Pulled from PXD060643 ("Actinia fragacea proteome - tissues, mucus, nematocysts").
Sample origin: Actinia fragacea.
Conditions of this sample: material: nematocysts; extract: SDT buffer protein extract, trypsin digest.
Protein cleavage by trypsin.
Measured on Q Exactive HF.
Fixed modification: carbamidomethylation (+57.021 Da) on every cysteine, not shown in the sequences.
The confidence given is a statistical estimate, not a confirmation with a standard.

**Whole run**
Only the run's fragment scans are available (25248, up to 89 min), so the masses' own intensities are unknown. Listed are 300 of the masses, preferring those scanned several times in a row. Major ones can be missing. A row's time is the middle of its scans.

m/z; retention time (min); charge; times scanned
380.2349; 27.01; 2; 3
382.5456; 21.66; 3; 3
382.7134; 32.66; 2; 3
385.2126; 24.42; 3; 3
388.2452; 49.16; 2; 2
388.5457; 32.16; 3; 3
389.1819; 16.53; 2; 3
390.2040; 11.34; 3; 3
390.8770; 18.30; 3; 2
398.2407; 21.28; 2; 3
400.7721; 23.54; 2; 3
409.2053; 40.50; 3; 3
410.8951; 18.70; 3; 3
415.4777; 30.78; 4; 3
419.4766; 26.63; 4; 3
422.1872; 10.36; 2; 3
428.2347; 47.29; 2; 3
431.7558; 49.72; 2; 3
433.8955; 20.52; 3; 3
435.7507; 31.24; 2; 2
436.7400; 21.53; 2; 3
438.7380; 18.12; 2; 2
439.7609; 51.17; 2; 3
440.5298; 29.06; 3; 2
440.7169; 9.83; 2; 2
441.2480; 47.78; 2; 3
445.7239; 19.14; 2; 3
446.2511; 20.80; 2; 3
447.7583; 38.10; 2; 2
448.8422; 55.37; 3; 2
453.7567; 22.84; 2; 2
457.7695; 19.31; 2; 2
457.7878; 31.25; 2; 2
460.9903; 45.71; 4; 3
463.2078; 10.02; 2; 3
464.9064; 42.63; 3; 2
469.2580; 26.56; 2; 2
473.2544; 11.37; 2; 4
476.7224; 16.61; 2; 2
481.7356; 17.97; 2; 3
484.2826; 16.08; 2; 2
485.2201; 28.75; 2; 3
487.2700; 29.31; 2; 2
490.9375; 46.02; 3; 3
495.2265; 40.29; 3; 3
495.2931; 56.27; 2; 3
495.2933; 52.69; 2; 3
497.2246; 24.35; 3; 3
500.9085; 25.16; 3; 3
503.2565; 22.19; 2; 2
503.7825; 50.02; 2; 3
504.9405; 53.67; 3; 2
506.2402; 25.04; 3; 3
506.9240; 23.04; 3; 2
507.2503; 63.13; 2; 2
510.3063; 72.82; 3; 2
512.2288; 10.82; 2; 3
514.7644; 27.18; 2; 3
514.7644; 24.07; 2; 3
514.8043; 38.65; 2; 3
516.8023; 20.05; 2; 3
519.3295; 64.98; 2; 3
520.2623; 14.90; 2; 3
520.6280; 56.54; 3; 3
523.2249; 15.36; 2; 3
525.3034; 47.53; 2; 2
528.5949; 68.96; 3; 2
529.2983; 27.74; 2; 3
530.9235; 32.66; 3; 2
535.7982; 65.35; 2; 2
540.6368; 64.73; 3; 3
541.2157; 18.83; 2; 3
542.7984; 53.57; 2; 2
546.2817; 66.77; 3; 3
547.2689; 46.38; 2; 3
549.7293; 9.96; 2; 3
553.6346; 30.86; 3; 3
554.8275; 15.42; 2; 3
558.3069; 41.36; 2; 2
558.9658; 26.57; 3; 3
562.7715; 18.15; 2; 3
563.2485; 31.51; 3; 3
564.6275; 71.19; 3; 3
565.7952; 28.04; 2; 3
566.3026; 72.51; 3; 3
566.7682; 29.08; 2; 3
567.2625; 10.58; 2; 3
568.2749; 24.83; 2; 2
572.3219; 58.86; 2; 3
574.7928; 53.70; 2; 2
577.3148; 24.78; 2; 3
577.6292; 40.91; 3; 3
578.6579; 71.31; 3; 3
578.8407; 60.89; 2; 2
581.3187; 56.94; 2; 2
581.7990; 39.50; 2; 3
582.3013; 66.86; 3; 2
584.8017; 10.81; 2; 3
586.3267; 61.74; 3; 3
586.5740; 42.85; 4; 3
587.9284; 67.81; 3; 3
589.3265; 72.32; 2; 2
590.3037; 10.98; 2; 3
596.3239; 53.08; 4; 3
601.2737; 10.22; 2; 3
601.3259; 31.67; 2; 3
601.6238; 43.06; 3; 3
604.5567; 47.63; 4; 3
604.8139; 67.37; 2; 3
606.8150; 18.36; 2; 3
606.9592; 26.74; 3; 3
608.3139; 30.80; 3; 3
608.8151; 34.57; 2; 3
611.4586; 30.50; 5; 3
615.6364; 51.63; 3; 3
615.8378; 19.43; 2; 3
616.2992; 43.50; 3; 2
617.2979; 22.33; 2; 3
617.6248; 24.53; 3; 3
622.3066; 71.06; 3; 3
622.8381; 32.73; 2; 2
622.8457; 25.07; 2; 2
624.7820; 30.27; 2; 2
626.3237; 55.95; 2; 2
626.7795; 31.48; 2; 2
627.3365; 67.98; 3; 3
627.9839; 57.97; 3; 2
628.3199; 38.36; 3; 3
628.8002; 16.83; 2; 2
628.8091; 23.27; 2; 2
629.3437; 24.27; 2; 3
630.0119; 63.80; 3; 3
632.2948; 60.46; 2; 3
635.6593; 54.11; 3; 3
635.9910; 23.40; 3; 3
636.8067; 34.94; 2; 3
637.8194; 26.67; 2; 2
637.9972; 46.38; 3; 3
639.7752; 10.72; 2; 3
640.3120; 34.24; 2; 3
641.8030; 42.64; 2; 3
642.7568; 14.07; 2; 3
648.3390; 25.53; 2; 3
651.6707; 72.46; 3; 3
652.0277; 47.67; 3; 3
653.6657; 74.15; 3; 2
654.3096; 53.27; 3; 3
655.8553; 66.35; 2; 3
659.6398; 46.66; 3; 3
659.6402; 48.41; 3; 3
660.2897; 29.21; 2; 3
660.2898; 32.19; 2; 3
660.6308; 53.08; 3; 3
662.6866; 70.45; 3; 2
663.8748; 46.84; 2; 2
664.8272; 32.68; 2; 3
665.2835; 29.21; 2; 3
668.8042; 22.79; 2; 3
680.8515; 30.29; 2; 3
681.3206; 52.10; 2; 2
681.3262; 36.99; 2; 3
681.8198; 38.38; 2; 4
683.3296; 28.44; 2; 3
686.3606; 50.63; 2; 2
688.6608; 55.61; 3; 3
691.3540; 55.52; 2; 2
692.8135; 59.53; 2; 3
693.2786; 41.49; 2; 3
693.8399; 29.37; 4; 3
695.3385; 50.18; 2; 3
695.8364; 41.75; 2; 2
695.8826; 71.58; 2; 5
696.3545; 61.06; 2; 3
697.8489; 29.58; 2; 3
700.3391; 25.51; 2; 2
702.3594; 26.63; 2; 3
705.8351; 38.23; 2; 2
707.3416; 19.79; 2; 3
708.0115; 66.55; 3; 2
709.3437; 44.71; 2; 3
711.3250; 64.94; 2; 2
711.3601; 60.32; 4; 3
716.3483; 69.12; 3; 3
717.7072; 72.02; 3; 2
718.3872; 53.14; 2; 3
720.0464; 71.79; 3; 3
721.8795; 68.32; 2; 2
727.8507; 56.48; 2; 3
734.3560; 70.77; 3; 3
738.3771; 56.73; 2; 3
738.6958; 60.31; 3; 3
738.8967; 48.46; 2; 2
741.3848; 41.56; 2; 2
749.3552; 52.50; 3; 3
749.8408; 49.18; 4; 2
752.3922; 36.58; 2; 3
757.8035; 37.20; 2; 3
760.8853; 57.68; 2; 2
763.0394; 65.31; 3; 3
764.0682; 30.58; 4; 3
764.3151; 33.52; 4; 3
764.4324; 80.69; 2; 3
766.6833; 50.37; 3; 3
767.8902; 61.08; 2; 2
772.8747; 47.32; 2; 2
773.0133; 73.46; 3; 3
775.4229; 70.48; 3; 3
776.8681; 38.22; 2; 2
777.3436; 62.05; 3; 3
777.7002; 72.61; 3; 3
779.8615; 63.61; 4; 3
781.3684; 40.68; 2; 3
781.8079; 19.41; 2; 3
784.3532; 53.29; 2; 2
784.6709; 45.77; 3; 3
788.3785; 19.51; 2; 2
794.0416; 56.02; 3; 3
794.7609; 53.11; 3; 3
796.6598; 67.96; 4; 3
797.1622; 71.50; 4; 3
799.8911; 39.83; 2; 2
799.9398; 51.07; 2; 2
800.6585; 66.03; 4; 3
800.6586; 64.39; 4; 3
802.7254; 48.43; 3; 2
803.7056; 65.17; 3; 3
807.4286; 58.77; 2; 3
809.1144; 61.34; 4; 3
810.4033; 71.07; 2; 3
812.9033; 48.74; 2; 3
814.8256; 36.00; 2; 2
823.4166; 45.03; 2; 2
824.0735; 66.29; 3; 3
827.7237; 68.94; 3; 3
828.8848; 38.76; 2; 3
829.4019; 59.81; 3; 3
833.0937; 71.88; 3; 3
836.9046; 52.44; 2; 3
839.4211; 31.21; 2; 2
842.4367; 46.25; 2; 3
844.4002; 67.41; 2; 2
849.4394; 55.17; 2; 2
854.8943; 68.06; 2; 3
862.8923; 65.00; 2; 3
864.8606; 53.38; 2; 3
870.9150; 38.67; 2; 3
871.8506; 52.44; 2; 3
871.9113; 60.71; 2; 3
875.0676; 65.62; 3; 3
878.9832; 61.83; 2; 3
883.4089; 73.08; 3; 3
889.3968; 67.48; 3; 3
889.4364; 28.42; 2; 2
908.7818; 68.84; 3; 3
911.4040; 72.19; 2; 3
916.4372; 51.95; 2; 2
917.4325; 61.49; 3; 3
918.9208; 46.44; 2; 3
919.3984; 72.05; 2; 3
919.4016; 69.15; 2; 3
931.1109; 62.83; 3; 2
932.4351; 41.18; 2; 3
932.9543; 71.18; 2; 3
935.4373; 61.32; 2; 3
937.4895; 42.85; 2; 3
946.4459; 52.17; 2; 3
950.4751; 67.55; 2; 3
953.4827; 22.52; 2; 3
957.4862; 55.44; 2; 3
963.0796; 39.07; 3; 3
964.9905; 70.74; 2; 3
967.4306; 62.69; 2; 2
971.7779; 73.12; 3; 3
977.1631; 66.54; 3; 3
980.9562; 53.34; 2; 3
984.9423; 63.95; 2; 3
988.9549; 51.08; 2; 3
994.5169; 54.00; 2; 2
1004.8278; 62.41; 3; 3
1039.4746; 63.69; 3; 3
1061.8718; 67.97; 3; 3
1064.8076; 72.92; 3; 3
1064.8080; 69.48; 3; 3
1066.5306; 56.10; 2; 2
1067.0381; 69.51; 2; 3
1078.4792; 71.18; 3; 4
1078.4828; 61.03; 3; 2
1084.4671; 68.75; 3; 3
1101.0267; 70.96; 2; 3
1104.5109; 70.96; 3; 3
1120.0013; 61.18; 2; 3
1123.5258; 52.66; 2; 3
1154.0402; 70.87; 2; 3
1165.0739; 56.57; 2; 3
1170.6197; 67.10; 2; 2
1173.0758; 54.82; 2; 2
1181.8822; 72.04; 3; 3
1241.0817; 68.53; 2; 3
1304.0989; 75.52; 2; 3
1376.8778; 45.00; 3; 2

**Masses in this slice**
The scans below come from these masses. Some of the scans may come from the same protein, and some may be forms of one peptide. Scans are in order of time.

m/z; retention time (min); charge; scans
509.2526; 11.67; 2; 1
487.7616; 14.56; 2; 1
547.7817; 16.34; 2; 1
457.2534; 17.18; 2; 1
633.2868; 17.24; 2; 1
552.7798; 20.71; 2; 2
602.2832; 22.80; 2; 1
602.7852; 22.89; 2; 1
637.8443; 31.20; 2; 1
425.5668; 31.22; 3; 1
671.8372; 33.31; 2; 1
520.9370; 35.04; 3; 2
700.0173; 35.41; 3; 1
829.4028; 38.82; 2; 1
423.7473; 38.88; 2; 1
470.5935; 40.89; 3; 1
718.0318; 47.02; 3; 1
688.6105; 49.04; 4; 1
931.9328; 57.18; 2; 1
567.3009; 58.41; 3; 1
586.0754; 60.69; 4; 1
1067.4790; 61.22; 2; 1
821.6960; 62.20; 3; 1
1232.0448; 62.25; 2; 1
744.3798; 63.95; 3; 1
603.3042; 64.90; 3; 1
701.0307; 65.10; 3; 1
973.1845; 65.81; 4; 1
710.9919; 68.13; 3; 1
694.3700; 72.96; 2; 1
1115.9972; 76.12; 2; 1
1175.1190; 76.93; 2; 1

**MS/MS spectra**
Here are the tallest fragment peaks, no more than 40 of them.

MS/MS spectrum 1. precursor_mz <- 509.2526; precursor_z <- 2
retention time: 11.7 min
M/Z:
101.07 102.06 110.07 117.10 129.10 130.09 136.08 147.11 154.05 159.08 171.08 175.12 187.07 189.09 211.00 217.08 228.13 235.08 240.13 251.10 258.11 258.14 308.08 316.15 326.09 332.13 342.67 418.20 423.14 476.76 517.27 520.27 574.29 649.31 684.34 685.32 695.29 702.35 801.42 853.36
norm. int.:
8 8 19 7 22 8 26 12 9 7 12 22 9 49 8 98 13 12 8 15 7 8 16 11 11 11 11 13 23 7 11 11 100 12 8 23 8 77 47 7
Proposed peptides:
  SEVQGVNER - secure
Source protein: Nesprin-1-like (LOC116308019, A0A6P8J3K3, Actinia tenebrosa)
Ion assignments:
- 574.29: y5
- 217.08: b2
- 702.35: y6
- 189.09: a2
- 801.42: y7
- 685.32: y6-NH3
- 175.12: y1
- 418.20: y3
- 228.13: int. VQ
- 517.27: y4
- 342.67: y6-H2O++
- 316.15: b3
- 684.34: y6-H2O
- 101.07: imm Q
- 102.06: imm E

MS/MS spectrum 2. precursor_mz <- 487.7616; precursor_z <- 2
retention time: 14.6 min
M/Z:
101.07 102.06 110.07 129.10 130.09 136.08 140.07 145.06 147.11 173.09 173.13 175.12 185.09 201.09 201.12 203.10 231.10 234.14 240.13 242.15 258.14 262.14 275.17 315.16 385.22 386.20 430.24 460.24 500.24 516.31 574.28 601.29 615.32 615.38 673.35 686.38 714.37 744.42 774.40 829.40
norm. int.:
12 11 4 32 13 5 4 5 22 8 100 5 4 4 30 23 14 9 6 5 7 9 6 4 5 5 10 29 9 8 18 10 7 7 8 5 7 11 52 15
Proposed peptides:
  TEEVLQQK - secure
Source protein: Nesprin-1-like (LOC116308019, A0A6P8J3K3, Actinia tenebrosa)
Ion assignments:
- 129.10: y1-H2O
- 203.10: a2
- 147.11: y1
- 231.10: b2
- 130.09: y1-NH3
- 101.07: imm Q
- 744.42: y6
- 102.06: imm E
- 516.31: y4
- 615.38: y5
- 258.14: y2-NH3
- 275.17: y2
- 385.22: y3-H2O
- 386.20: y3-NH3

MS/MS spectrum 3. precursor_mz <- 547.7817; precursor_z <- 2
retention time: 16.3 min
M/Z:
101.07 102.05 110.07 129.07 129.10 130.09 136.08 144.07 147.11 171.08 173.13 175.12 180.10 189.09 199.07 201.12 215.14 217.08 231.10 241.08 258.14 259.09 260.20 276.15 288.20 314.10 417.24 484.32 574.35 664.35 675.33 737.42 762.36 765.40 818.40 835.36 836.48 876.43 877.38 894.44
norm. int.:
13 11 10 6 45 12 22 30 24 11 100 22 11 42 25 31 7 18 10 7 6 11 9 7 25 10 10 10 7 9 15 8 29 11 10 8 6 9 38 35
Proposed peptides:
  TVEVFEGTGR - outside chance
  TVSDKEKCK - outside chance
More than one sequence is compatible with the scan.
Source protein: Nesprin-1-like (LOC116308019, A0A6P8J3K3, Actinia tenebrosa), if the peptide is right
Ion assignments for the leading candidate:
- 173.13: a2
- 894.44: y8
- 201.12: b2
- 762.36: b7
- 175.12: y1
- 765.40: y7
- 102.05: imm E
- 876.43: y8-H2O

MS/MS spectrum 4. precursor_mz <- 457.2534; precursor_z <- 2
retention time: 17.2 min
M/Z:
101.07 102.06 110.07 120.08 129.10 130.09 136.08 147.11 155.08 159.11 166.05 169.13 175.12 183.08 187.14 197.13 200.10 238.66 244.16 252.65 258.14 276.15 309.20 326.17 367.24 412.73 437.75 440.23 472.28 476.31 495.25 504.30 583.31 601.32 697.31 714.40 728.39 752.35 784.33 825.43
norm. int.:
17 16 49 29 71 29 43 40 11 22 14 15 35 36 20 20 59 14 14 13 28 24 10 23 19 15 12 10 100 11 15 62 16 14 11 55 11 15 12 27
Proposed peptides:
  AQLEPVEK - secure
Source protein: Nesprin-1-like (LOC116308019, A0A6P8J3K3, Actinia tenebrosa)
Ion assignments:
- 472.28: y4
- 129.10: y1-H2O
- 200.10: b2
- 714.40: y6
- 147.11: y1
- 183.08: b2-NH3
- 130.09: y1-NH3
- 258.14: y2-H2O
- 825.43: y7-NH3
- 276.15: y2
- 326.17: int. EPV
- 197.13: int. PV
- 101.07: imm Q
- 583.31: y5-H2O
- 102.06: imm E
- 412.73: y7-H2O++
- 169.13: int. PV-CO
- 601.32: y5

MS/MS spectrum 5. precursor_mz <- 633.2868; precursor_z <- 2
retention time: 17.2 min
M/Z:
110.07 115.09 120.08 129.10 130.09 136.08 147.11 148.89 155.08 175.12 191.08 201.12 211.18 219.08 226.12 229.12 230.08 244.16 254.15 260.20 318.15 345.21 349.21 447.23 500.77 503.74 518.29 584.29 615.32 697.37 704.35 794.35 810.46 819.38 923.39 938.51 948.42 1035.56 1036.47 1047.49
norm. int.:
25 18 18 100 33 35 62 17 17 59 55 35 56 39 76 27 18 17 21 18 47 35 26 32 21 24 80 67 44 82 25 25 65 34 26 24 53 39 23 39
Proposed peptides:
  M(+15.99)AVEDESNNLK - secure
Source protein: Nesprin-1-like (LOC116308019, A0A6P8J3K3, Actinia tenebrosa)
Ion assignments:
- 129.10: y1-H2O
- 147.11: y1
- 191.08: a2
- 948.42: y8
- 318.15: b3
- 1047.49: y9
- 219.08: b2
- 819.38: y7
- 130.09: y1-NH3
- 704.35: y6
- 254.15: b3-CH4SO
- 260.20: y2
- 155.08: b2-CH4SO

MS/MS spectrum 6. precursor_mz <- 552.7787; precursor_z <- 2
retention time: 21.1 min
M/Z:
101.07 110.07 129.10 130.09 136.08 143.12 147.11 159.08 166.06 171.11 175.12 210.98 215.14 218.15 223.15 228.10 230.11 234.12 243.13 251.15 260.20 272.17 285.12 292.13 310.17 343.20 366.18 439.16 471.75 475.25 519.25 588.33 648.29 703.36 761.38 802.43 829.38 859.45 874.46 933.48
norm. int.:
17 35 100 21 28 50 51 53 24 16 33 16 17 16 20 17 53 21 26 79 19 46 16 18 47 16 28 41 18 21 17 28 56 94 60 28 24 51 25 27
Proposed peptides:
  GSTGVDLEQAK - secure
Source protein: Nesprin-1-like (LOC116308019, A0A6P8J3K3, Actinia tenebrosa)
Ion assignments:
- 129.10: y1-H2O
- 703.36: y6
- 147.11: y1
- 859.45: y8
- 802.43: y7
- 588.33: y5
- 130.09: y1-NH3
- 475.25: y4
- 471.75: y9-H2O++
- 101.07: imm Q
- 228.10: b3-H2O
- 285.12: b4-H2O
- 218.15: y2

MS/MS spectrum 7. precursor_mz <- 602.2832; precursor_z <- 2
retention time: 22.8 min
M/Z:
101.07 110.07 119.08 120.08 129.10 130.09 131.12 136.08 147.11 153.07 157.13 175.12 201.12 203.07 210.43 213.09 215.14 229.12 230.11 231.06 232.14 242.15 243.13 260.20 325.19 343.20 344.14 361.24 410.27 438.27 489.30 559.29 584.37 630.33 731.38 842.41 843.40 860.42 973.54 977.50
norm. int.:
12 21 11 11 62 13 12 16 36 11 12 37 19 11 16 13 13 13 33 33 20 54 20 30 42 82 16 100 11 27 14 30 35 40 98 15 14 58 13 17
Proposed peptides:
  DDLETANNVGR - secure
Source protein: Nesprin-1-like (LOC116308019, A0A6P8J3K3, Actinia tenebrosa)
Ion assignments:
- 731.38: y7
- 860.42: y8
- 630.33: y6
- 175.12: y1
- 231.06: b2
- 559.29: y5
- 232.14: y2
- 344.14: b3
- 842.41: y8-H2O
- 203.07: a2

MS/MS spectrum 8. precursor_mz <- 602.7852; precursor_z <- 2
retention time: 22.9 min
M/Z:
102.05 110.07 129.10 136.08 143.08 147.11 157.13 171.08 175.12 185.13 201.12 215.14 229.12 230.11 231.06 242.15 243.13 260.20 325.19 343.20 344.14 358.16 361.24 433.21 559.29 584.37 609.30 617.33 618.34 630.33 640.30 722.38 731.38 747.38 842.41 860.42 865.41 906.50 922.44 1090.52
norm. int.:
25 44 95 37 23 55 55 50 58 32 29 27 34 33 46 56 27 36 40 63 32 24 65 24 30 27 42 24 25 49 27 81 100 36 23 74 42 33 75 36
Proposed peptides:
  DDLETANNVGR via the M+1 peak - secure
Source protein: Nesprin-1-like (LOC116308019, A0A6P8J3K3, Actinia tenebrosa)
Ion assignments:
- 731.38: y7
- 860.42: y8
- 175.12: y1
- 630.33: y6
- 231.06: b2
- 344.14: b3
- 559.29: y5
- 102.05: imm E
- 358.16: int. DLE
- 842.41: y8-H2O

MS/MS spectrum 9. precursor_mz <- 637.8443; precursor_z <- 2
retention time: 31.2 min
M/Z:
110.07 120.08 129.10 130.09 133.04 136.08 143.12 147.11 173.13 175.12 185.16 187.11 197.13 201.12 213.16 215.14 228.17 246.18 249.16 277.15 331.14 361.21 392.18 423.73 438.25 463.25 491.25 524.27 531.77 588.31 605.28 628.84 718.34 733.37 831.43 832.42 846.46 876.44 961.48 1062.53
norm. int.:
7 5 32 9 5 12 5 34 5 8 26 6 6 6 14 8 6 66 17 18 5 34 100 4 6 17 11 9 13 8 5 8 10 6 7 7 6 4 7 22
Proposed peptides:
  VLTDLKDDVEK - secure
Source protein: Nesprin-1-like (LOC116308019, A0A6P8J3K3, Actinia tenebrosa)
Ion assignments:
- 147.11: y1
- 129.10: y1-H2O
- 185.16: a2
- 1062.53: y9
- 213.16: b2
- 531.77: y9++
- 130.09: y1-NH3
- 628.84: prec-H2O++
- 588.31: y10++
- 961.48: y8
- 733.37: y6
- 846.46: y7
- 605.28: y5
- 423.73: y7++

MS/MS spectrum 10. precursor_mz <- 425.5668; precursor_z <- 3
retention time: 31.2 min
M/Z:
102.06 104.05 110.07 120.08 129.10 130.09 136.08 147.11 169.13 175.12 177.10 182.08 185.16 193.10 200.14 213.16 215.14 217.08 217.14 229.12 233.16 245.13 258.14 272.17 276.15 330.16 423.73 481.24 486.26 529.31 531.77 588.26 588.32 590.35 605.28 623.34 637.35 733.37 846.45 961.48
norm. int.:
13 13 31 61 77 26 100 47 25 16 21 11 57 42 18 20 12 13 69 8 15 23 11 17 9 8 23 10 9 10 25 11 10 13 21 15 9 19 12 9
Same neutral mass as scan 9, in a different charge state and at about the same time. The peaks in common include scan 9's y1, y5, y6, y7, y7++, y8, y9++ and y10++.
Proposed peptides:
  VLTDLKDDVEK - secure
Source protein: Nesprin-1-like (LOC116308019, A0A6P8J3K3, Actinia tenebrosa)
Ion assignments:
- 129.10: y1-H2O
- 185.16: a2
- 147.11: y1
- 130.09: y1-NH3
- 531.77: y9++
- 423.73: y7++
- 605.28: y5
- 213.16: b2
- 733.37: y6
- 102.06: imm E
- 846.45: y7
- 258.14: y2-H2O
- 588.32: y10++
- 481.24: y8++
- 276.15: y2
- 961.48: y8
- 330.16: int. LTD

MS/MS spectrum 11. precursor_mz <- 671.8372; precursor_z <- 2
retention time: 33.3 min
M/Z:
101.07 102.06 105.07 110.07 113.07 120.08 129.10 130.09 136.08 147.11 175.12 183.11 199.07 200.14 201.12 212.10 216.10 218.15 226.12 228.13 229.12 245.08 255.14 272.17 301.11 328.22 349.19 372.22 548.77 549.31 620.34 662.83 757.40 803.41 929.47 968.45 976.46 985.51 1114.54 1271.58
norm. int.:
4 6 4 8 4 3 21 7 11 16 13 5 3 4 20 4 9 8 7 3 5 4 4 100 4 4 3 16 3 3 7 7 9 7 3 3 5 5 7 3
Proposed peptides:
  EVEDLHASLMAK - secure
Source protein: Nesprin-1-like (LOC116308019, A0A6P8J3K3, Actinia tenebrosa)
Ion assignments:
- 129.10: y1-H2O
- 201.12: a2
- 147.11: y1
- 757.40: y7
- 218.15: y2
- 110.07: imm H
- 662.83: prec-H2O++
- 130.09: y1-NH3
- 620.34: y6
- 1114.54: y10
- 102.06: a1
- 229.12: b2
- 976.46: b9-H2O
- 985.51: y9
- 200.14: y2-H2O
- 349.19: y3
- 548.77: y10-H2O++
- 549.31: y5

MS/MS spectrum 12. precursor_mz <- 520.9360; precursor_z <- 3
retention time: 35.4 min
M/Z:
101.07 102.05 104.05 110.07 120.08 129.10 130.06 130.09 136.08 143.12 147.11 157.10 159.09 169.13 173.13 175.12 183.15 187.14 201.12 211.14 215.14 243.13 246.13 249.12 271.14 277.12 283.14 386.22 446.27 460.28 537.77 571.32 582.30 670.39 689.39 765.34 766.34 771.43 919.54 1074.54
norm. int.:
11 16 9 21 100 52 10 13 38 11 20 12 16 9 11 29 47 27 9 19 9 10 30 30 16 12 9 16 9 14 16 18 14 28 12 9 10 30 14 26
Proposed peptides:
  FEPISSEPEELKR - probable
Source protein: Nesprin-1-like (LOC116308019, A0A6P8J3K3, Actinia tenebrosa)
Ion assignments:
- 120.08: imm F
- 771.43: y6
- 249.12: a2
- 175.12: y1
- 1074.54: y9
- 386.22: y6++
- 102.05: imm E
- 537.77: y9++
- 277.12: b2

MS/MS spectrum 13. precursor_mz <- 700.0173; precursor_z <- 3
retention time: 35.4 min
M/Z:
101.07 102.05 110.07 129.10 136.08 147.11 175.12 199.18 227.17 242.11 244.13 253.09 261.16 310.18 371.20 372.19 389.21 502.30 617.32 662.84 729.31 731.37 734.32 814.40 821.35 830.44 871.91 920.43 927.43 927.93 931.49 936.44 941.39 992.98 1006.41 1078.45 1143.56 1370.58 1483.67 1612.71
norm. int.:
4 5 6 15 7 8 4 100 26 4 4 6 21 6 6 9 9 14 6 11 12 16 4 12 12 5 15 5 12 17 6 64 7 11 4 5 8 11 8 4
Proposed peptides:
  LIEDNVRDPDTVNDIQNK - secure
Source protein: Nesprin-1-like (LOC116308019, A0A6P8J3K3, Actinia tenebrosa)
Ion assignments:
- 199.18: a2
- 936.44: y16++
- 227.17: b2
- 261.16: y2
- 927.93: y16-NH3++
- 731.37: y6
- 129.10: y1-H2O
- 871.91: y15++
- 502.30: y4
- 814.40: y14++
- 927.43: y16-H2O++
- 992.98: y17++
- 389.21: y3
- 372.19: y3-NH3
- 1143.56: y10
- 147.11: y1
- 371.20: y3-H2O
- 931.49: y8
- 617.32: y5
- 102.05: imm E
- 830.44: y7
- 101.07: imm Q
- 244.13: y2-NH3

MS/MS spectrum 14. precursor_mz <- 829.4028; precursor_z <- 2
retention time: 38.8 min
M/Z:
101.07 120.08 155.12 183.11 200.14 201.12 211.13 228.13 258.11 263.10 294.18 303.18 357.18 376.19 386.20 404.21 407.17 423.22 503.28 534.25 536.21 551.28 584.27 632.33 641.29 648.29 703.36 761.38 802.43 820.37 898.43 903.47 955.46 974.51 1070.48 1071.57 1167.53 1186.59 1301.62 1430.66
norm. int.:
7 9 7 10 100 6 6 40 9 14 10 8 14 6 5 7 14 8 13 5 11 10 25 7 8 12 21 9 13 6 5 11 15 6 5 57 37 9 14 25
Proposed peptides:
  NIEDDPATVAEVQEK - secure
Source protein: Nesprin-1-like (LOC116308019, A0A6P8J3K3, Actinia tenebrosa)
Ion assignments:
- 200.14: a2
- 1071.57: y10
- 228.13: b2
- 1430.66: y13
- 703.36: y6
- 357.18: b3
- 1301.62: y12
- 503.28: y4
- 802.43: y7
- 903.47: y8
- 183.11: int. TV-H2O
- 258.11: int. QE
- 1186.59: y11
- 404.21: y3
- 101.07: imm Q
- 632.33: y5
- 974.51: y9
- 201.12: int. TV
- 386.20: y3-H2O
Probably co-isolated: FDLNPDGHLSEEQR/2 at m/z 828.88, with b2 263.10, y2 303.18, b3 376.19, y5 648.29, y6 761.38, y8 955.46, y10 1167.53

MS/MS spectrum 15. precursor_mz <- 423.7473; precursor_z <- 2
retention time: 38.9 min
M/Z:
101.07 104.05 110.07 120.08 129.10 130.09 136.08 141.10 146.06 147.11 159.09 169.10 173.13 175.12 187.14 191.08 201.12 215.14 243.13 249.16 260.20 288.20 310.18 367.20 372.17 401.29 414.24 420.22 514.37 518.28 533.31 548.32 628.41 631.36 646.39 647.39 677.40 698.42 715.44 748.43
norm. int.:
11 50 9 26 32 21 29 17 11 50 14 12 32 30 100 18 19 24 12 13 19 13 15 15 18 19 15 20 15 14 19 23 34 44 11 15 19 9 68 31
Proposed peptides:
  MSNLLLR - secure
Source protein: Nesprin-1-like (LOC116308019, A0A6P8J3K3, Actinia tenebrosa)
Ion assignments:
- 715.44: y6
- 104.05: imm M
- 628.41: y5
- 175.12: y1
- 401.29: y3
- 191.08: a2
- 514.37: y4
- 288.20: y2
- 698.42: y6-NH3

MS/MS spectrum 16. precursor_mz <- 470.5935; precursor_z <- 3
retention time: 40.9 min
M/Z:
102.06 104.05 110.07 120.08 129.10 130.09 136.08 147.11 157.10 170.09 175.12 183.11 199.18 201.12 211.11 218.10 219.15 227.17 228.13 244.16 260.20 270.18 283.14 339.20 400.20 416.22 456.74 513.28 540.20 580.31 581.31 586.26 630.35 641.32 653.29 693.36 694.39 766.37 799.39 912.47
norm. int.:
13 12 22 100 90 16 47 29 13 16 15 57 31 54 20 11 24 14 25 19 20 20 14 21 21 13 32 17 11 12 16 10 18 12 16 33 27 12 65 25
Proposed peptides:
  EVGVLLGTHDELK - secure
Source protein: Nesprin-1-like (LOC116308019, A0A6P8J3K3, Actinia tenebrosa)
Ion assignments:
- 129.10: y1-H2O
- 799.39: y7
- 201.12: a2
- 456.74: y8++
- 147.11: y1
- 912.47: y8
- 110.07: imm H
- 400.20: y7++
- 211.11: b2-H2O
- 270.18: int. GVL
- 260.20: y2
- 513.28: y9++
- 130.09: y1-NH3
- 102.06: a1
- 641.32: y5

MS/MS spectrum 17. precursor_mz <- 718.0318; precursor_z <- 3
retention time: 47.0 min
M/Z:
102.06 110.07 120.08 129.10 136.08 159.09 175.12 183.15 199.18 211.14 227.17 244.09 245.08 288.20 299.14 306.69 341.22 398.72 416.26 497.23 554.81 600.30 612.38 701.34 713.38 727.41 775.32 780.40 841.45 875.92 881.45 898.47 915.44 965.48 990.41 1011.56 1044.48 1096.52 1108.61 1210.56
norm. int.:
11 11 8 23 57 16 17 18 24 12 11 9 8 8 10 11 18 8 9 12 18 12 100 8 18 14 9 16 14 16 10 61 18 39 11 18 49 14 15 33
Proposed peptides:
  KVDEQISDEPLGNDPVQLR - secure
Source protein: Nesprin-1-like (LOC116308019, A0A6P8J3K3, Actinia tenebrosa)
Ion assignments:
- 612.38: y5
- 898.47: y8
- 1044.48: b9
- 1011.56: y9
- 713.38: b6
- 554.81: y10++
- 915.44: b8
- 341.22: int. VQL
- 175.12: y1
- 1108.61: y10
- 727.41: y6
- 841.45: y7
- 600.30: b5
- 497.23: int. PLGND
- 211.14: b2-NH3
- 102.06: imm E
- 306.69: y5++
- 881.45: y8-NH3
- 416.26: y3
- 288.20: y2
- 245.08: int. DE

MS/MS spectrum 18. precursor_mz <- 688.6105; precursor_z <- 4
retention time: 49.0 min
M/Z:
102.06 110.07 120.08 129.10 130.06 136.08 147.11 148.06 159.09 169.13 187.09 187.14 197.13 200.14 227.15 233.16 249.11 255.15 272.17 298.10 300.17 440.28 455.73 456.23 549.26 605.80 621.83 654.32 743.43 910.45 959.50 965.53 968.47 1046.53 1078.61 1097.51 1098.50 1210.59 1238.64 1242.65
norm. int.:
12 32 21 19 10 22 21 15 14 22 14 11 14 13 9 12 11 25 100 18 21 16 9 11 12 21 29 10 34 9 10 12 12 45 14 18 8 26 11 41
Proposed peptides:
  WIPEGQEKVEAELPVSSEPEEIKK - probable
Source protein: Nesprin-1-like (LOC116308019, A0A6P8J3K3, Actinia tenebrosa)
Ion assignments:
- 272.17: a2
- 1046.53: y9
- 1242.65: y11
- 743.43: y6
- 621.83: y11++
- 169.13: int. PV-CO
- 147.11: y1
- 300.17: b2
- 129.10: y1-H2O
- 159.09: imm W
- 197.13: int. PV
- 102.06: imm E
- 959.50: y8

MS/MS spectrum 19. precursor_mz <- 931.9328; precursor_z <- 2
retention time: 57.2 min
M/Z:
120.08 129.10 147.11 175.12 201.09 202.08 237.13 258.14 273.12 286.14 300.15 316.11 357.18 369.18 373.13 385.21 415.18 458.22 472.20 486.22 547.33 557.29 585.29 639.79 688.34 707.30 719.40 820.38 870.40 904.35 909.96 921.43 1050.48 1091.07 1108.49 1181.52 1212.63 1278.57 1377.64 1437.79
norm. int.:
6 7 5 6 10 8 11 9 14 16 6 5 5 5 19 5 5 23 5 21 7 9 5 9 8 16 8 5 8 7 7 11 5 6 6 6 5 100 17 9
Proposed peptides: not identified

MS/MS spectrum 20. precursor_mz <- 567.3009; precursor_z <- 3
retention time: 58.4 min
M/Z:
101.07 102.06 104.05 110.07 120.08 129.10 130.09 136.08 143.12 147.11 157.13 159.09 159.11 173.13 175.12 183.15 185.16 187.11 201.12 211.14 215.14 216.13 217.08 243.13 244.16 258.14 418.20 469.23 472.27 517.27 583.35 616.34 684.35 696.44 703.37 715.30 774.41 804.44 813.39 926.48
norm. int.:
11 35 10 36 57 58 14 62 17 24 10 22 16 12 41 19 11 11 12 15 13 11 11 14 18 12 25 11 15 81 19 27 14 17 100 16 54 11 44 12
Proposed peptides:
  SKEPLEELASVVNER - secure
Source protein: Nesprin-1-like (LOC116308019, A0A6P8J3K3, Actinia tenebrosa)
Ion assignments:
- 703.37: y6
- 517.27: y4
- 774.41: y7
- 813.39: b7
- 175.12: y1
- 102.06: imm E
- 616.34: y5
- 418.20: y3
- 183.15: int. PL-CO
- 159.11: int. SV-CO
- 211.14: int. PL
- 243.13: int. LE
- 684.35: b6
- 215.14: int. LE-CO
- 258.14: int. KE
- 926.48: b8
- 216.13: b2
- 469.23: int. EPLE
- 187.11: int. SV

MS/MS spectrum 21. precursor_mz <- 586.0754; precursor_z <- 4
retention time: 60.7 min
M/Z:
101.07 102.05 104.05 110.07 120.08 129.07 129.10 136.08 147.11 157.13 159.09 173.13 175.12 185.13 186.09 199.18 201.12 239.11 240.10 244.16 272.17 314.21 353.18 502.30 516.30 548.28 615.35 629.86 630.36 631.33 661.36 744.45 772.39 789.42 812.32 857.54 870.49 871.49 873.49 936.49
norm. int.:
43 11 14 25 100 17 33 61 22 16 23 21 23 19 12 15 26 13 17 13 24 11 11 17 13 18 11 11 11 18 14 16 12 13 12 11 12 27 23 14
Proposed peptides:
  QQLAELRPIINQFQIYHTK via the M+1 peak - probable
Source protein: Nesprin-1-like (LOC116308019, A0A6P8J3K3, Actinia tenebrosa)
Ion assignments:
- 120.08: imm F
- 136.08: imm Y
- 101.07: a1
- 129.10: y1-H2O
- 110.07: imm H
- 147.11: y1
- 185.13: int. LA
- 548.28: y4
- 240.10: b2-NH3
- 157.13: int. LA-CO
- 661.36: y5
- 936.49: y7
- 789.42: y6
- 516.30: b9-H2O++
- 239.11: b2-H2O
- 772.39: y6-NH3
- 102.05: imm E
- 353.18: b3-NH3
- 630.36: b11-H2O++ M+1
- 629.86: b11-H2O++

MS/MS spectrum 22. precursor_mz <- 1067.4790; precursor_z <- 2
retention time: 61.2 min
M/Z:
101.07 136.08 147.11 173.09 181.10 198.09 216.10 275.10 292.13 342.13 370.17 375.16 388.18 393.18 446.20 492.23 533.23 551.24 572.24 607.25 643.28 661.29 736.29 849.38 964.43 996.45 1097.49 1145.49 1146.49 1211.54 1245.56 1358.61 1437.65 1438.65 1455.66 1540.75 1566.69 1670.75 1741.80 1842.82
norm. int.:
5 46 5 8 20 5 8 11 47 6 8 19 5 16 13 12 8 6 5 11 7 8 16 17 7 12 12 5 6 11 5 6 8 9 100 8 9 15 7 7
Proposed peptides:
  YQTASQPFNTFLEDSEEK - probable
Source protein: Nesprin-1-like (LOC116308019, A0A6P8J3K3, Actinia tenebrosa)
Ion assignments:
- 1455.66: y12
- 292.13: b2
- 136.08: imm Y
- 375.16: b3-H2O
- 849.38: y7
- 393.18: b3
- 736.29: y6
- 1670.75: y14
- 446.20: b4-H2O
- 1097.49: y9
- 996.45: y8
- 492.23: y4
- 275.10: b2-NH3
- 607.25: y5
- 1211.54: y10
- 1438.65: y12-H2O M+1
- 1566.69: y13-NH3
- 533.23: b5-H2O
- 173.09: int. TA
- 216.10: int. SQ
- 661.29: b6-H2O
- 1437.65: y12-H2O
- 1741.80: y15
- 1842.82: y16
- 551.24: b5
- 1358.61: y11
- 388.18: int. QTAS
- 198.09: int. SQ-H2O
- 101.07: imm Q
- 147.11: y1

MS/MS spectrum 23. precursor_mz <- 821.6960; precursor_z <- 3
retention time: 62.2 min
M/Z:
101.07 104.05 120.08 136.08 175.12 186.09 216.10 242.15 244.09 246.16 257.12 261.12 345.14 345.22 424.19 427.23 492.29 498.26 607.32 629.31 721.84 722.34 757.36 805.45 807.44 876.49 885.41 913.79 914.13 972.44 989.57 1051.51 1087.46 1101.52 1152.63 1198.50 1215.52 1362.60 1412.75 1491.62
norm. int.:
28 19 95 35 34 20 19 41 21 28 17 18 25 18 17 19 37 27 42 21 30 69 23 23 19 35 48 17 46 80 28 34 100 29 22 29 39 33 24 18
Proposed peptides:
  LQNAAMQSQEFQDSYDDFVAR - probable
Source protein: Nesprin-1-like (LOC116308019, A0A6P8J3K3, Actinia tenebrosa)
Ion assignments:
- 1087.46: y9
- 120.08: imm F
- 722.34: y6
- 885.41: y7
- 607.32: y5
- 242.15: b2
- 1215.52: y10
- 492.29: y4
- 136.08: imm Y
- 175.12: y1
- 1362.60: y11
- 1198.50: y10-NH3
- 246.16: y2
- 101.07: imm Q
- 498.26: b5
- 345.14: int. SQE
- 757.36: b7
- 244.09: int. QD
- 629.31: b6
- 186.09: int. NA
- 216.10: int. QS
- 104.05: imm M
- 427.23: b4
- 345.22: y3
- 257.12: int. NAA

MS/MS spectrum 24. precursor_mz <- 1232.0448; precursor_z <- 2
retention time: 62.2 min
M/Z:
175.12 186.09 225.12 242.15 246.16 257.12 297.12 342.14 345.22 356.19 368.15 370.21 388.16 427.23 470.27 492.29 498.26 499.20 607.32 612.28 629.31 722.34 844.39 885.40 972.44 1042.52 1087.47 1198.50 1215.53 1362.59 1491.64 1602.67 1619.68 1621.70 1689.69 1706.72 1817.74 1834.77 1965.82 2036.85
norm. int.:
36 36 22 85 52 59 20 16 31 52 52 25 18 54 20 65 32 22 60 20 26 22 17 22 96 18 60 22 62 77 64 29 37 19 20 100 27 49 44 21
The same neutral mass as scan 23, in a different charge state and at about the same time. Recurring here: scan 23's y3, y4, y5, y6, y7, y9, y10 and y11.
Proposed peptides:
  LQNAAMQSQEFQDSYDDFVAR - secure
Source protein: Nesprin-1-like (LOC116308019, A0A6P8J3K3, Actinia tenebrosa)
Ion assignments:
- 1706.72: y14
- 972.44: y8
- 242.15: b2
- 1362.59: y11
- 492.29: y4
- 1491.64: b13
- 1215.53: y10
- 1087.47: y9
- 607.32: y5
- 257.12: int. NAA
- 427.23: b4
- 356.19: b3
- 246.16: y2
- 1834.77: y15
- 1965.82: y16
- 1619.68: y13
- 175.12: y1
- 186.09: int. NA
- 498.26: b5
- 345.22: y3
- 1602.67: y13-NH3
- 1817.74: y15-NH3
- 629.31: b6
- 225.12: b2-NH3
- 885.40: y7
- 722.34: y6
- 1198.50: y10-NH3
- 2036.85: y17
- 1689.69: y14-NH3
- 612.28: b6-NH3
- 470.27: a5
- 388.16: int. NAAM
- 844.39: b8

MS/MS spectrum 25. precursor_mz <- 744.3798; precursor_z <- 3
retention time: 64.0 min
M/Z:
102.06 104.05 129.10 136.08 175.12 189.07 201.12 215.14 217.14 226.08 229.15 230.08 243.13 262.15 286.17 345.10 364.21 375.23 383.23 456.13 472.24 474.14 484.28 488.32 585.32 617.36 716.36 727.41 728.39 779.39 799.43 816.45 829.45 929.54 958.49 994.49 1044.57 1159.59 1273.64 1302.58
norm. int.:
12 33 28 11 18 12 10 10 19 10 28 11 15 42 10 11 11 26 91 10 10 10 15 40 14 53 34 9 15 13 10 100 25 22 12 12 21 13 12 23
Proposed peptides:
  MLKEDVIENDDLAQELISR - secure
Source protein: Nesprin-1-like (LOC116308019, A0A6P8J3K3, Actinia tenebrosa)
Ion assignments:
- 816.45: y7
- 617.36: y5
- 262.15: y2
- 488.32: y4
- 716.36: b6
- 104.05: imm M
- 375.23: y3
- 829.45: b7
- 1302.58: b11
- 929.54: y8
- 1044.57: y9
- 217.14: a2
- 175.12: y1
- 243.13: int. IE
- 728.39: y6-NH3
- 484.28: int. QELI
- 1159.59: y10
- 102.06: imm E
- 1273.64: y11
- 958.49: b8
- 364.21: y6-H2O++
- 230.08: int. ND
- 345.10: int. NDD
- 215.14: int. IE-CO
- 201.12: int. IS
- 472.24: int. KEDV
- 474.14: int. ENDD
- 799.43: y7-NH3
- 727.41: y6-H2O

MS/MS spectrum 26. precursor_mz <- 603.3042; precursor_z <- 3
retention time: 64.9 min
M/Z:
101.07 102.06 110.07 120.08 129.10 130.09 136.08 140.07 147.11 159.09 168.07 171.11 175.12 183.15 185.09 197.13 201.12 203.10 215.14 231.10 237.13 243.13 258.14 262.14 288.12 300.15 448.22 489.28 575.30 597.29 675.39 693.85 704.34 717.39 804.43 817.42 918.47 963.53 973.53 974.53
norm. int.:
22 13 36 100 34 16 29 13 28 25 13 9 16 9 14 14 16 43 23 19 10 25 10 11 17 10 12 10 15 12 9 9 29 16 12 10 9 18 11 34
Proposed peptides:
  ELKDEFQTLEADIEK - probable
Source protein: Nesprin-1-like (LOC116308019, A0A6P8J3K3, Actinia tenebrosa)
Ion assignments:
- 120.08: imm F
- 129.10: y1-H2O
- 704.34: y6
- 147.11: y1
- 243.13: b2
- 215.14: a2
- 101.07: imm Q
- 130.09: y1-NH3
- 575.30: y5
- 102.06: a1
- 597.29: b5-H2O
- 300.15: int. ADI
- 817.42: y7
- 258.14: y2-H2O
- 918.47: y8

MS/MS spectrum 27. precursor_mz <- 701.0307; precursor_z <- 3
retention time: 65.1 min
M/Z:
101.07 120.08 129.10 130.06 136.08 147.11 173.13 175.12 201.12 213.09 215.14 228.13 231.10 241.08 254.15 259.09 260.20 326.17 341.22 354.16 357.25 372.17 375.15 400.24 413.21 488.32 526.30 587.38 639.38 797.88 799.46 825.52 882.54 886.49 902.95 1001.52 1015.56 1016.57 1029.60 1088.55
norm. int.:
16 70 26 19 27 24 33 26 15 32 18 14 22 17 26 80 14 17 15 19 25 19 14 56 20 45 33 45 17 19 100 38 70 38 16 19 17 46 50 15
Proposed peptides:
  IGQNLITSADSDSPDVSLLR - secure
Source protein: Nesprin-1-like (LOC116308019, A0A6P8J3K3, Actinia tenebrosa)
Ion assignments:
- 799.46: y7
- 400.24: y7++
- 587.38: y5
- 488.32: y4
- 886.49: y8
- 526.30: b5
- 175.12: y1
- 413.21: b4
- 1001.52: y9
- 639.38: b6
- 101.07: imm Q
- 341.22: int. NLI
- 1088.55: y10
- 375.15: int. TSAD

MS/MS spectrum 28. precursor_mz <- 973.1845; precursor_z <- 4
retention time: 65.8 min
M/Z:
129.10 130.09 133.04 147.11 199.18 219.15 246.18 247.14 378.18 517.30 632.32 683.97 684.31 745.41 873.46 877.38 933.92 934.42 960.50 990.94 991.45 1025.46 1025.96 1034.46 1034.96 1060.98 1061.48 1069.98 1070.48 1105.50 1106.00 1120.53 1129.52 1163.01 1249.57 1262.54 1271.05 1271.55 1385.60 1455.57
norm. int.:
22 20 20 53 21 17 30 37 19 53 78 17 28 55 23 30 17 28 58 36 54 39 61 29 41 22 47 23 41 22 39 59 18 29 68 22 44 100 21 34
Proposed peptides:
  ILNDVFCHEPHFEDLNSAADTDVECSQIDGDVVK via the M+1 peak - uncertain
Source protein: Nesprin-1-like (LOC116308019, A0A6P8J3K3, Actinia tenebrosa), if the peptide is right
Ion assignments:
- 1271.55: b22++ M+1
- 632.32: y6
- 1249.57: y11
- 1025.96: b17-H2O++ M+1
- 1120.53: y10
- 960.50: y9
- 745.41: y7
- 991.45: b16++ M+1
- 517.30: y5
- 147.11: y1
- 1061.48: b18-H2O++ M+1
- 1271.05: b22++
- 1034.96: b17++ M+1
- 1070.48: b18++ M+1
- 1025.46: b17-H2O++
- 1106.00: b19++ M+1
- 247.14: int. VF
- 990.94: b16++
- 246.18: y2
- 877.38: b14++
- 1163.01: b20++
- 1034.46: b17++
- 934.42: b15++ M+1
- 873.46: y8
- 1069.98: b18++
- 1105.50: b19++
- 1262.54: b22-NH3++
- 129.10: y1-H2O
- 1060.98: b18-H2O++
- 199.18: a2
- 130.09: y1-NH3
- 133.04: imm C(cam)
- 933.92: b15++
- 219.15: int. VF-CO

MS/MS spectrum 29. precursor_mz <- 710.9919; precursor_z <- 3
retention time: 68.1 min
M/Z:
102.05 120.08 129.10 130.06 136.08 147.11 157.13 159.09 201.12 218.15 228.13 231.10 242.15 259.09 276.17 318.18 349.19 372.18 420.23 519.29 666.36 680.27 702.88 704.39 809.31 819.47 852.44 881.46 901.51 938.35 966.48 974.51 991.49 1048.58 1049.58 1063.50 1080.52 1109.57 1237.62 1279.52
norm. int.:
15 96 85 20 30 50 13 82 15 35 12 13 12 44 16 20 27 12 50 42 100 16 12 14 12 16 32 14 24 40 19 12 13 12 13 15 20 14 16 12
Proposed peptides:
  FKECDEELNNWFVAMAK - secure
Source protein: Nesprin-1-like (LOC116308019, A0A6P8J3K3, Actinia tenebrosa)
Ion assignments:
- 666.36: y6
- 120.08: imm F
- 129.10: y1-H2O
- 159.09: imm W
- 147.11: y1
- 420.23: y4
- 259.09: int. EE
- 519.29: y5
- 938.35: b7
- 218.15: y2
- 852.44: y7
- 349.19: y3
- 1080.52: y9
- 318.18: int. FVA
- 966.48: y8
- 276.17: b2
- 680.27: b5
- 102.05: imm E
- 201.12: y2-NH3
- 1063.50: y9-NH3
- 231.10: int. EE-CO
- 1279.52: b10
- 372.18: int. EEL
- 228.13: int. LN
- 809.31: b6

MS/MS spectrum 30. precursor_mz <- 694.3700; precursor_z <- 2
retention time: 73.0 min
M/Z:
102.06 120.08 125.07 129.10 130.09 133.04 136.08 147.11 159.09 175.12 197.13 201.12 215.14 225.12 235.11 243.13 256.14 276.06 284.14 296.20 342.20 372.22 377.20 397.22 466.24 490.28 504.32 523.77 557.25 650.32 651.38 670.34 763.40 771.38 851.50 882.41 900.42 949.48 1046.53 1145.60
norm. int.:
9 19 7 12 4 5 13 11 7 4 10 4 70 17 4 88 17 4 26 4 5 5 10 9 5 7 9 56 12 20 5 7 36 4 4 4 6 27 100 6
Proposed peptides:
  ELVPWLCITEK - secure
Source protein: Nesprin-1-like (LOC116308019, A0A6P8J3K3, Actinia tenebrosa)
Ion assignments:
- 1046.53: y8
- 243.13: b2
- 215.14: a2
- 523.77: y8++
- 763.40: y6
- 949.48: y7
- 284.14: int. PW
- 650.32: y5
- 225.12: b2-H2O
- 256.14: int. PW-CO
- 129.10: y1-H2O
- 557.25: int. PWLC
- 147.11: y1
- 377.20: y3
- 197.13: int. VP
- 397.22: int. PWL
- 102.06: a1
- 670.34: int. PWLCI
- 490.28: y4
- 159.09: imm W
- 1145.60: y9
- 466.24: y7-H2O++
- 342.20: b3
- 133.04: imm C(cam)
- 130.09: y1-NH3
- 771.38: int. PWLCIT

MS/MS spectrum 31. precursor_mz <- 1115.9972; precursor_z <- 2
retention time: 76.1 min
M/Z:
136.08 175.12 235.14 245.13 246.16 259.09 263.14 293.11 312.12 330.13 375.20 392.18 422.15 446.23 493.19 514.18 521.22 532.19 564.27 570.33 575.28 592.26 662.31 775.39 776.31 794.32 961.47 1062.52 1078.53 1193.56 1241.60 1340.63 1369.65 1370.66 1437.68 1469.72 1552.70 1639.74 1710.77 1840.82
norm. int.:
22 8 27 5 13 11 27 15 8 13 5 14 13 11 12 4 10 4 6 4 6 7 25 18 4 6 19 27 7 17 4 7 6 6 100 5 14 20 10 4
Proposed peptides:
  VYEEASDPFMTWLSEAEAR - secure
Source protein: Nesprin-1-like (LOC116308019, A0A6P8J3K3, Actinia tenebrosa)
Ion assignments:
- 1437.68: y12
- 235.14: a2
- 263.14: b2
- 1062.52: y9
- 662.31: y6
- 136.08: imm Y
- 1639.74: y14
- 961.47: y8
- 775.39: y7
- 1193.56: y10
- 293.11: int. YE
- 392.18: b3
- 1552.70: y13
- 422.15: int. YEE
- 246.16: y2
- 330.13: int. EEA
- 493.19: int. YEEA
- 259.09: int. EE
- 446.23: y4
- 521.22: b4
- 1710.77: y15
- 312.12: int. EEA-H2O
- 175.12: y1
- 1340.63: y11
- 592.26: b5
- 575.28: y5
- 794.32: b7
- 564.27: a5
- 245.13: b2-H2O
- 375.20: y3
- 776.31: b7-H2O

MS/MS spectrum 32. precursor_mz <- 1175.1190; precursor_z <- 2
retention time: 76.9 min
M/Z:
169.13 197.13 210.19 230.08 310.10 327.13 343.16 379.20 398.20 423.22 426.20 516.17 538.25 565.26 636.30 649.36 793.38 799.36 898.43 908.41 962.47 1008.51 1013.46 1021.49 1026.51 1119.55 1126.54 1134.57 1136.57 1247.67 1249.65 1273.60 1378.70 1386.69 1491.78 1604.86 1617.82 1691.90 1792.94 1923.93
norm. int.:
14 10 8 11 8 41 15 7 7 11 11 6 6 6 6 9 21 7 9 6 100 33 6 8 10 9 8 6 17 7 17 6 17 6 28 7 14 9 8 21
Proposed peptides:
  LNDLTTSILEIQPFDVEFVR - secure
Source protein: Nesprin-1-like (LOC116308019, A0A6P8J3K3, Actinia tenebrosa)
Ion assignments:
- 1008.51: y8
- 1491.78: y12
- 1378.70: y11
- 1136.57: y9
- 1249.65: y10
- 343.16: b3
- 649.36: y5
- 1119.55: y9-NH3
- 1691.90: y14
- 1792.94: y15
- 1604.86: y13

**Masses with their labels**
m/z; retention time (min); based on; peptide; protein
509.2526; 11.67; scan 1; SEVQGVNER; Nesprin-1-like (A0A6P8J3K3)
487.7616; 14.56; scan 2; TEEVLQQK; Nesprin-1-like (A0A6P8J3K3)
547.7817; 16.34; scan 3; TVEVFEGTGR (only a guess); Nesprin-1-like (A0A6P8J3K3), if the peptide is right
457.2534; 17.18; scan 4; AQLEPVEK; Nesprin-1-like (A0A6P8J3K3)
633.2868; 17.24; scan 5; M(+15.99)AVEDESNNLK; Nesprin-1-like (A0A6P8J3K3)
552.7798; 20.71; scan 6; GSTGVDLEQAK; Nesprin-1-like (A0A6P8J3K3)
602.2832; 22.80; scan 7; DDLETANNVGR; Nesprin-1-like (A0A6P8J3K3)
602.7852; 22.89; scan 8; DDLETANNVGR via the M+1 peak; Nesprin-1-like (A0A6P8J3K3)
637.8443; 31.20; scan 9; VLTDLKDDVEK; Nesprin-1-like (A0A6P8J3K3)
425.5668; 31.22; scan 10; VLTDLKDDVEK; Nesprin-1-like (A0A6P8J3K3)
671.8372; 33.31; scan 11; EVEDLHASLMAK; Nesprin-1-like (A0A6P8J3K3)
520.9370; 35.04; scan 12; FEPISSEPEELKR; Nesprin-1-like (A0A6P8J3K3)
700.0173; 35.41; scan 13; LIEDNVRDPDTVNDIQNK; Nesprin-1-like (A0A6P8J3K3)
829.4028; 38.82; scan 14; NIEDDPATVAEVQEK; Nesprin-1-like (A0A6P8J3K3)
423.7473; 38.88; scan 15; MSNLLLR; Nesprin-1-like (A0A6P8J3K3)
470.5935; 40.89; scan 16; EVGVLLGTHDELK; Nesprin-1-like (A0A6P8J3K3)
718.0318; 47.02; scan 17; KVDEQISDEPLGNDPVQLR; Nesprin-1-like (A0A6P8J3K3)
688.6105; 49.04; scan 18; WIPEGQEKVEAELPVSSEPEEIKK; Nesprin-1-like (A0A6P8J3K3)
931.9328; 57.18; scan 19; no label; -
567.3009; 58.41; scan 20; SKEPLEELASVVNER; Nesprin-1-like (A0A6P8J3K3)
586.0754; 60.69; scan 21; QQLAELRPIINQFQIYHTK via the M+1 peak; Nesprin-1-like (A0A6P8J3K3)
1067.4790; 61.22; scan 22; YQTASQPFNTFLEDSEEK; Nesprin-1-like (A0A6P8J3K3)
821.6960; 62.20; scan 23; LQNAAMQSQEFQDSYDDFVAR; Nesprin-1-like (A0A6P8J3K3)
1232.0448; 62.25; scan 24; LQNAAMQSQEFQDSYDDFVAR; Nesprin-1-like (A0A6P8J3K3)
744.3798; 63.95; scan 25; MLKEDVIENDDLAQELISR; Nesprin-1-like (A0A6P8J3K3)
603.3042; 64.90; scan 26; ELKDEFQTLEADIEK; Nesprin-1-like (A0A6P8J3K3)
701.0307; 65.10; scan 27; IGQNLITSADSDSPDVSLLR; Nesprin-1-like (A0A6P8J3K3)
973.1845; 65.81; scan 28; ILNDVFCHEPHFEDLNSAADTDVECSQIDGDVVK via the M+1 peak (uncertain); Nesprin-1-like (A0A6P8J3K3), if the peptide is right
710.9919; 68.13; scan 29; FKECDEELNNWFVAMAK; Nesprin-1-like (A0A6P8J3K3)
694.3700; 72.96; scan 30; ELVPWLCITEK; Nesprin-1-like (A0A6P8J3K3)
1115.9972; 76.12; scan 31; VYEEASDPFMTWLSEAEAR; Nesprin-1-like (A0A6P8J3K3)
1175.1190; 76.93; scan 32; LNDLTTSILEIQPFDVEFVR; Nesprin-1-like (A0A6P8J3K3)

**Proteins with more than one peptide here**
- Scans 1, 2, 4, 5, 6, 7, 8, 9, 10, 11, 12, 13, 14, 15, 16, 17, 18, 20, 21, 22, 23, 24, 25, 26, 27, 29, 30, 31 and 32: 26 peptides of Nesprin-1-like (LOC116308019, A0A6P8J3K3, Actinia tenebrosa). These scans cover residues 4407-4425, 5165-5190, 5208-5218, 5290-5302, 5306-5317, 5490-5507, 5533-5543, 5738-5756, 5770-5784, 6083-6097, 6263-6270, 6375-6398, 6585-6603, 6888-6902, 7032-7042, 7081-7109, 7244-7260, 7395-7413, 7631-7650, 7652-7664, 8186-8203, 8225-8245 and 8382-8392 of its 13081 residues. Scans 3 and 28 may belong here too.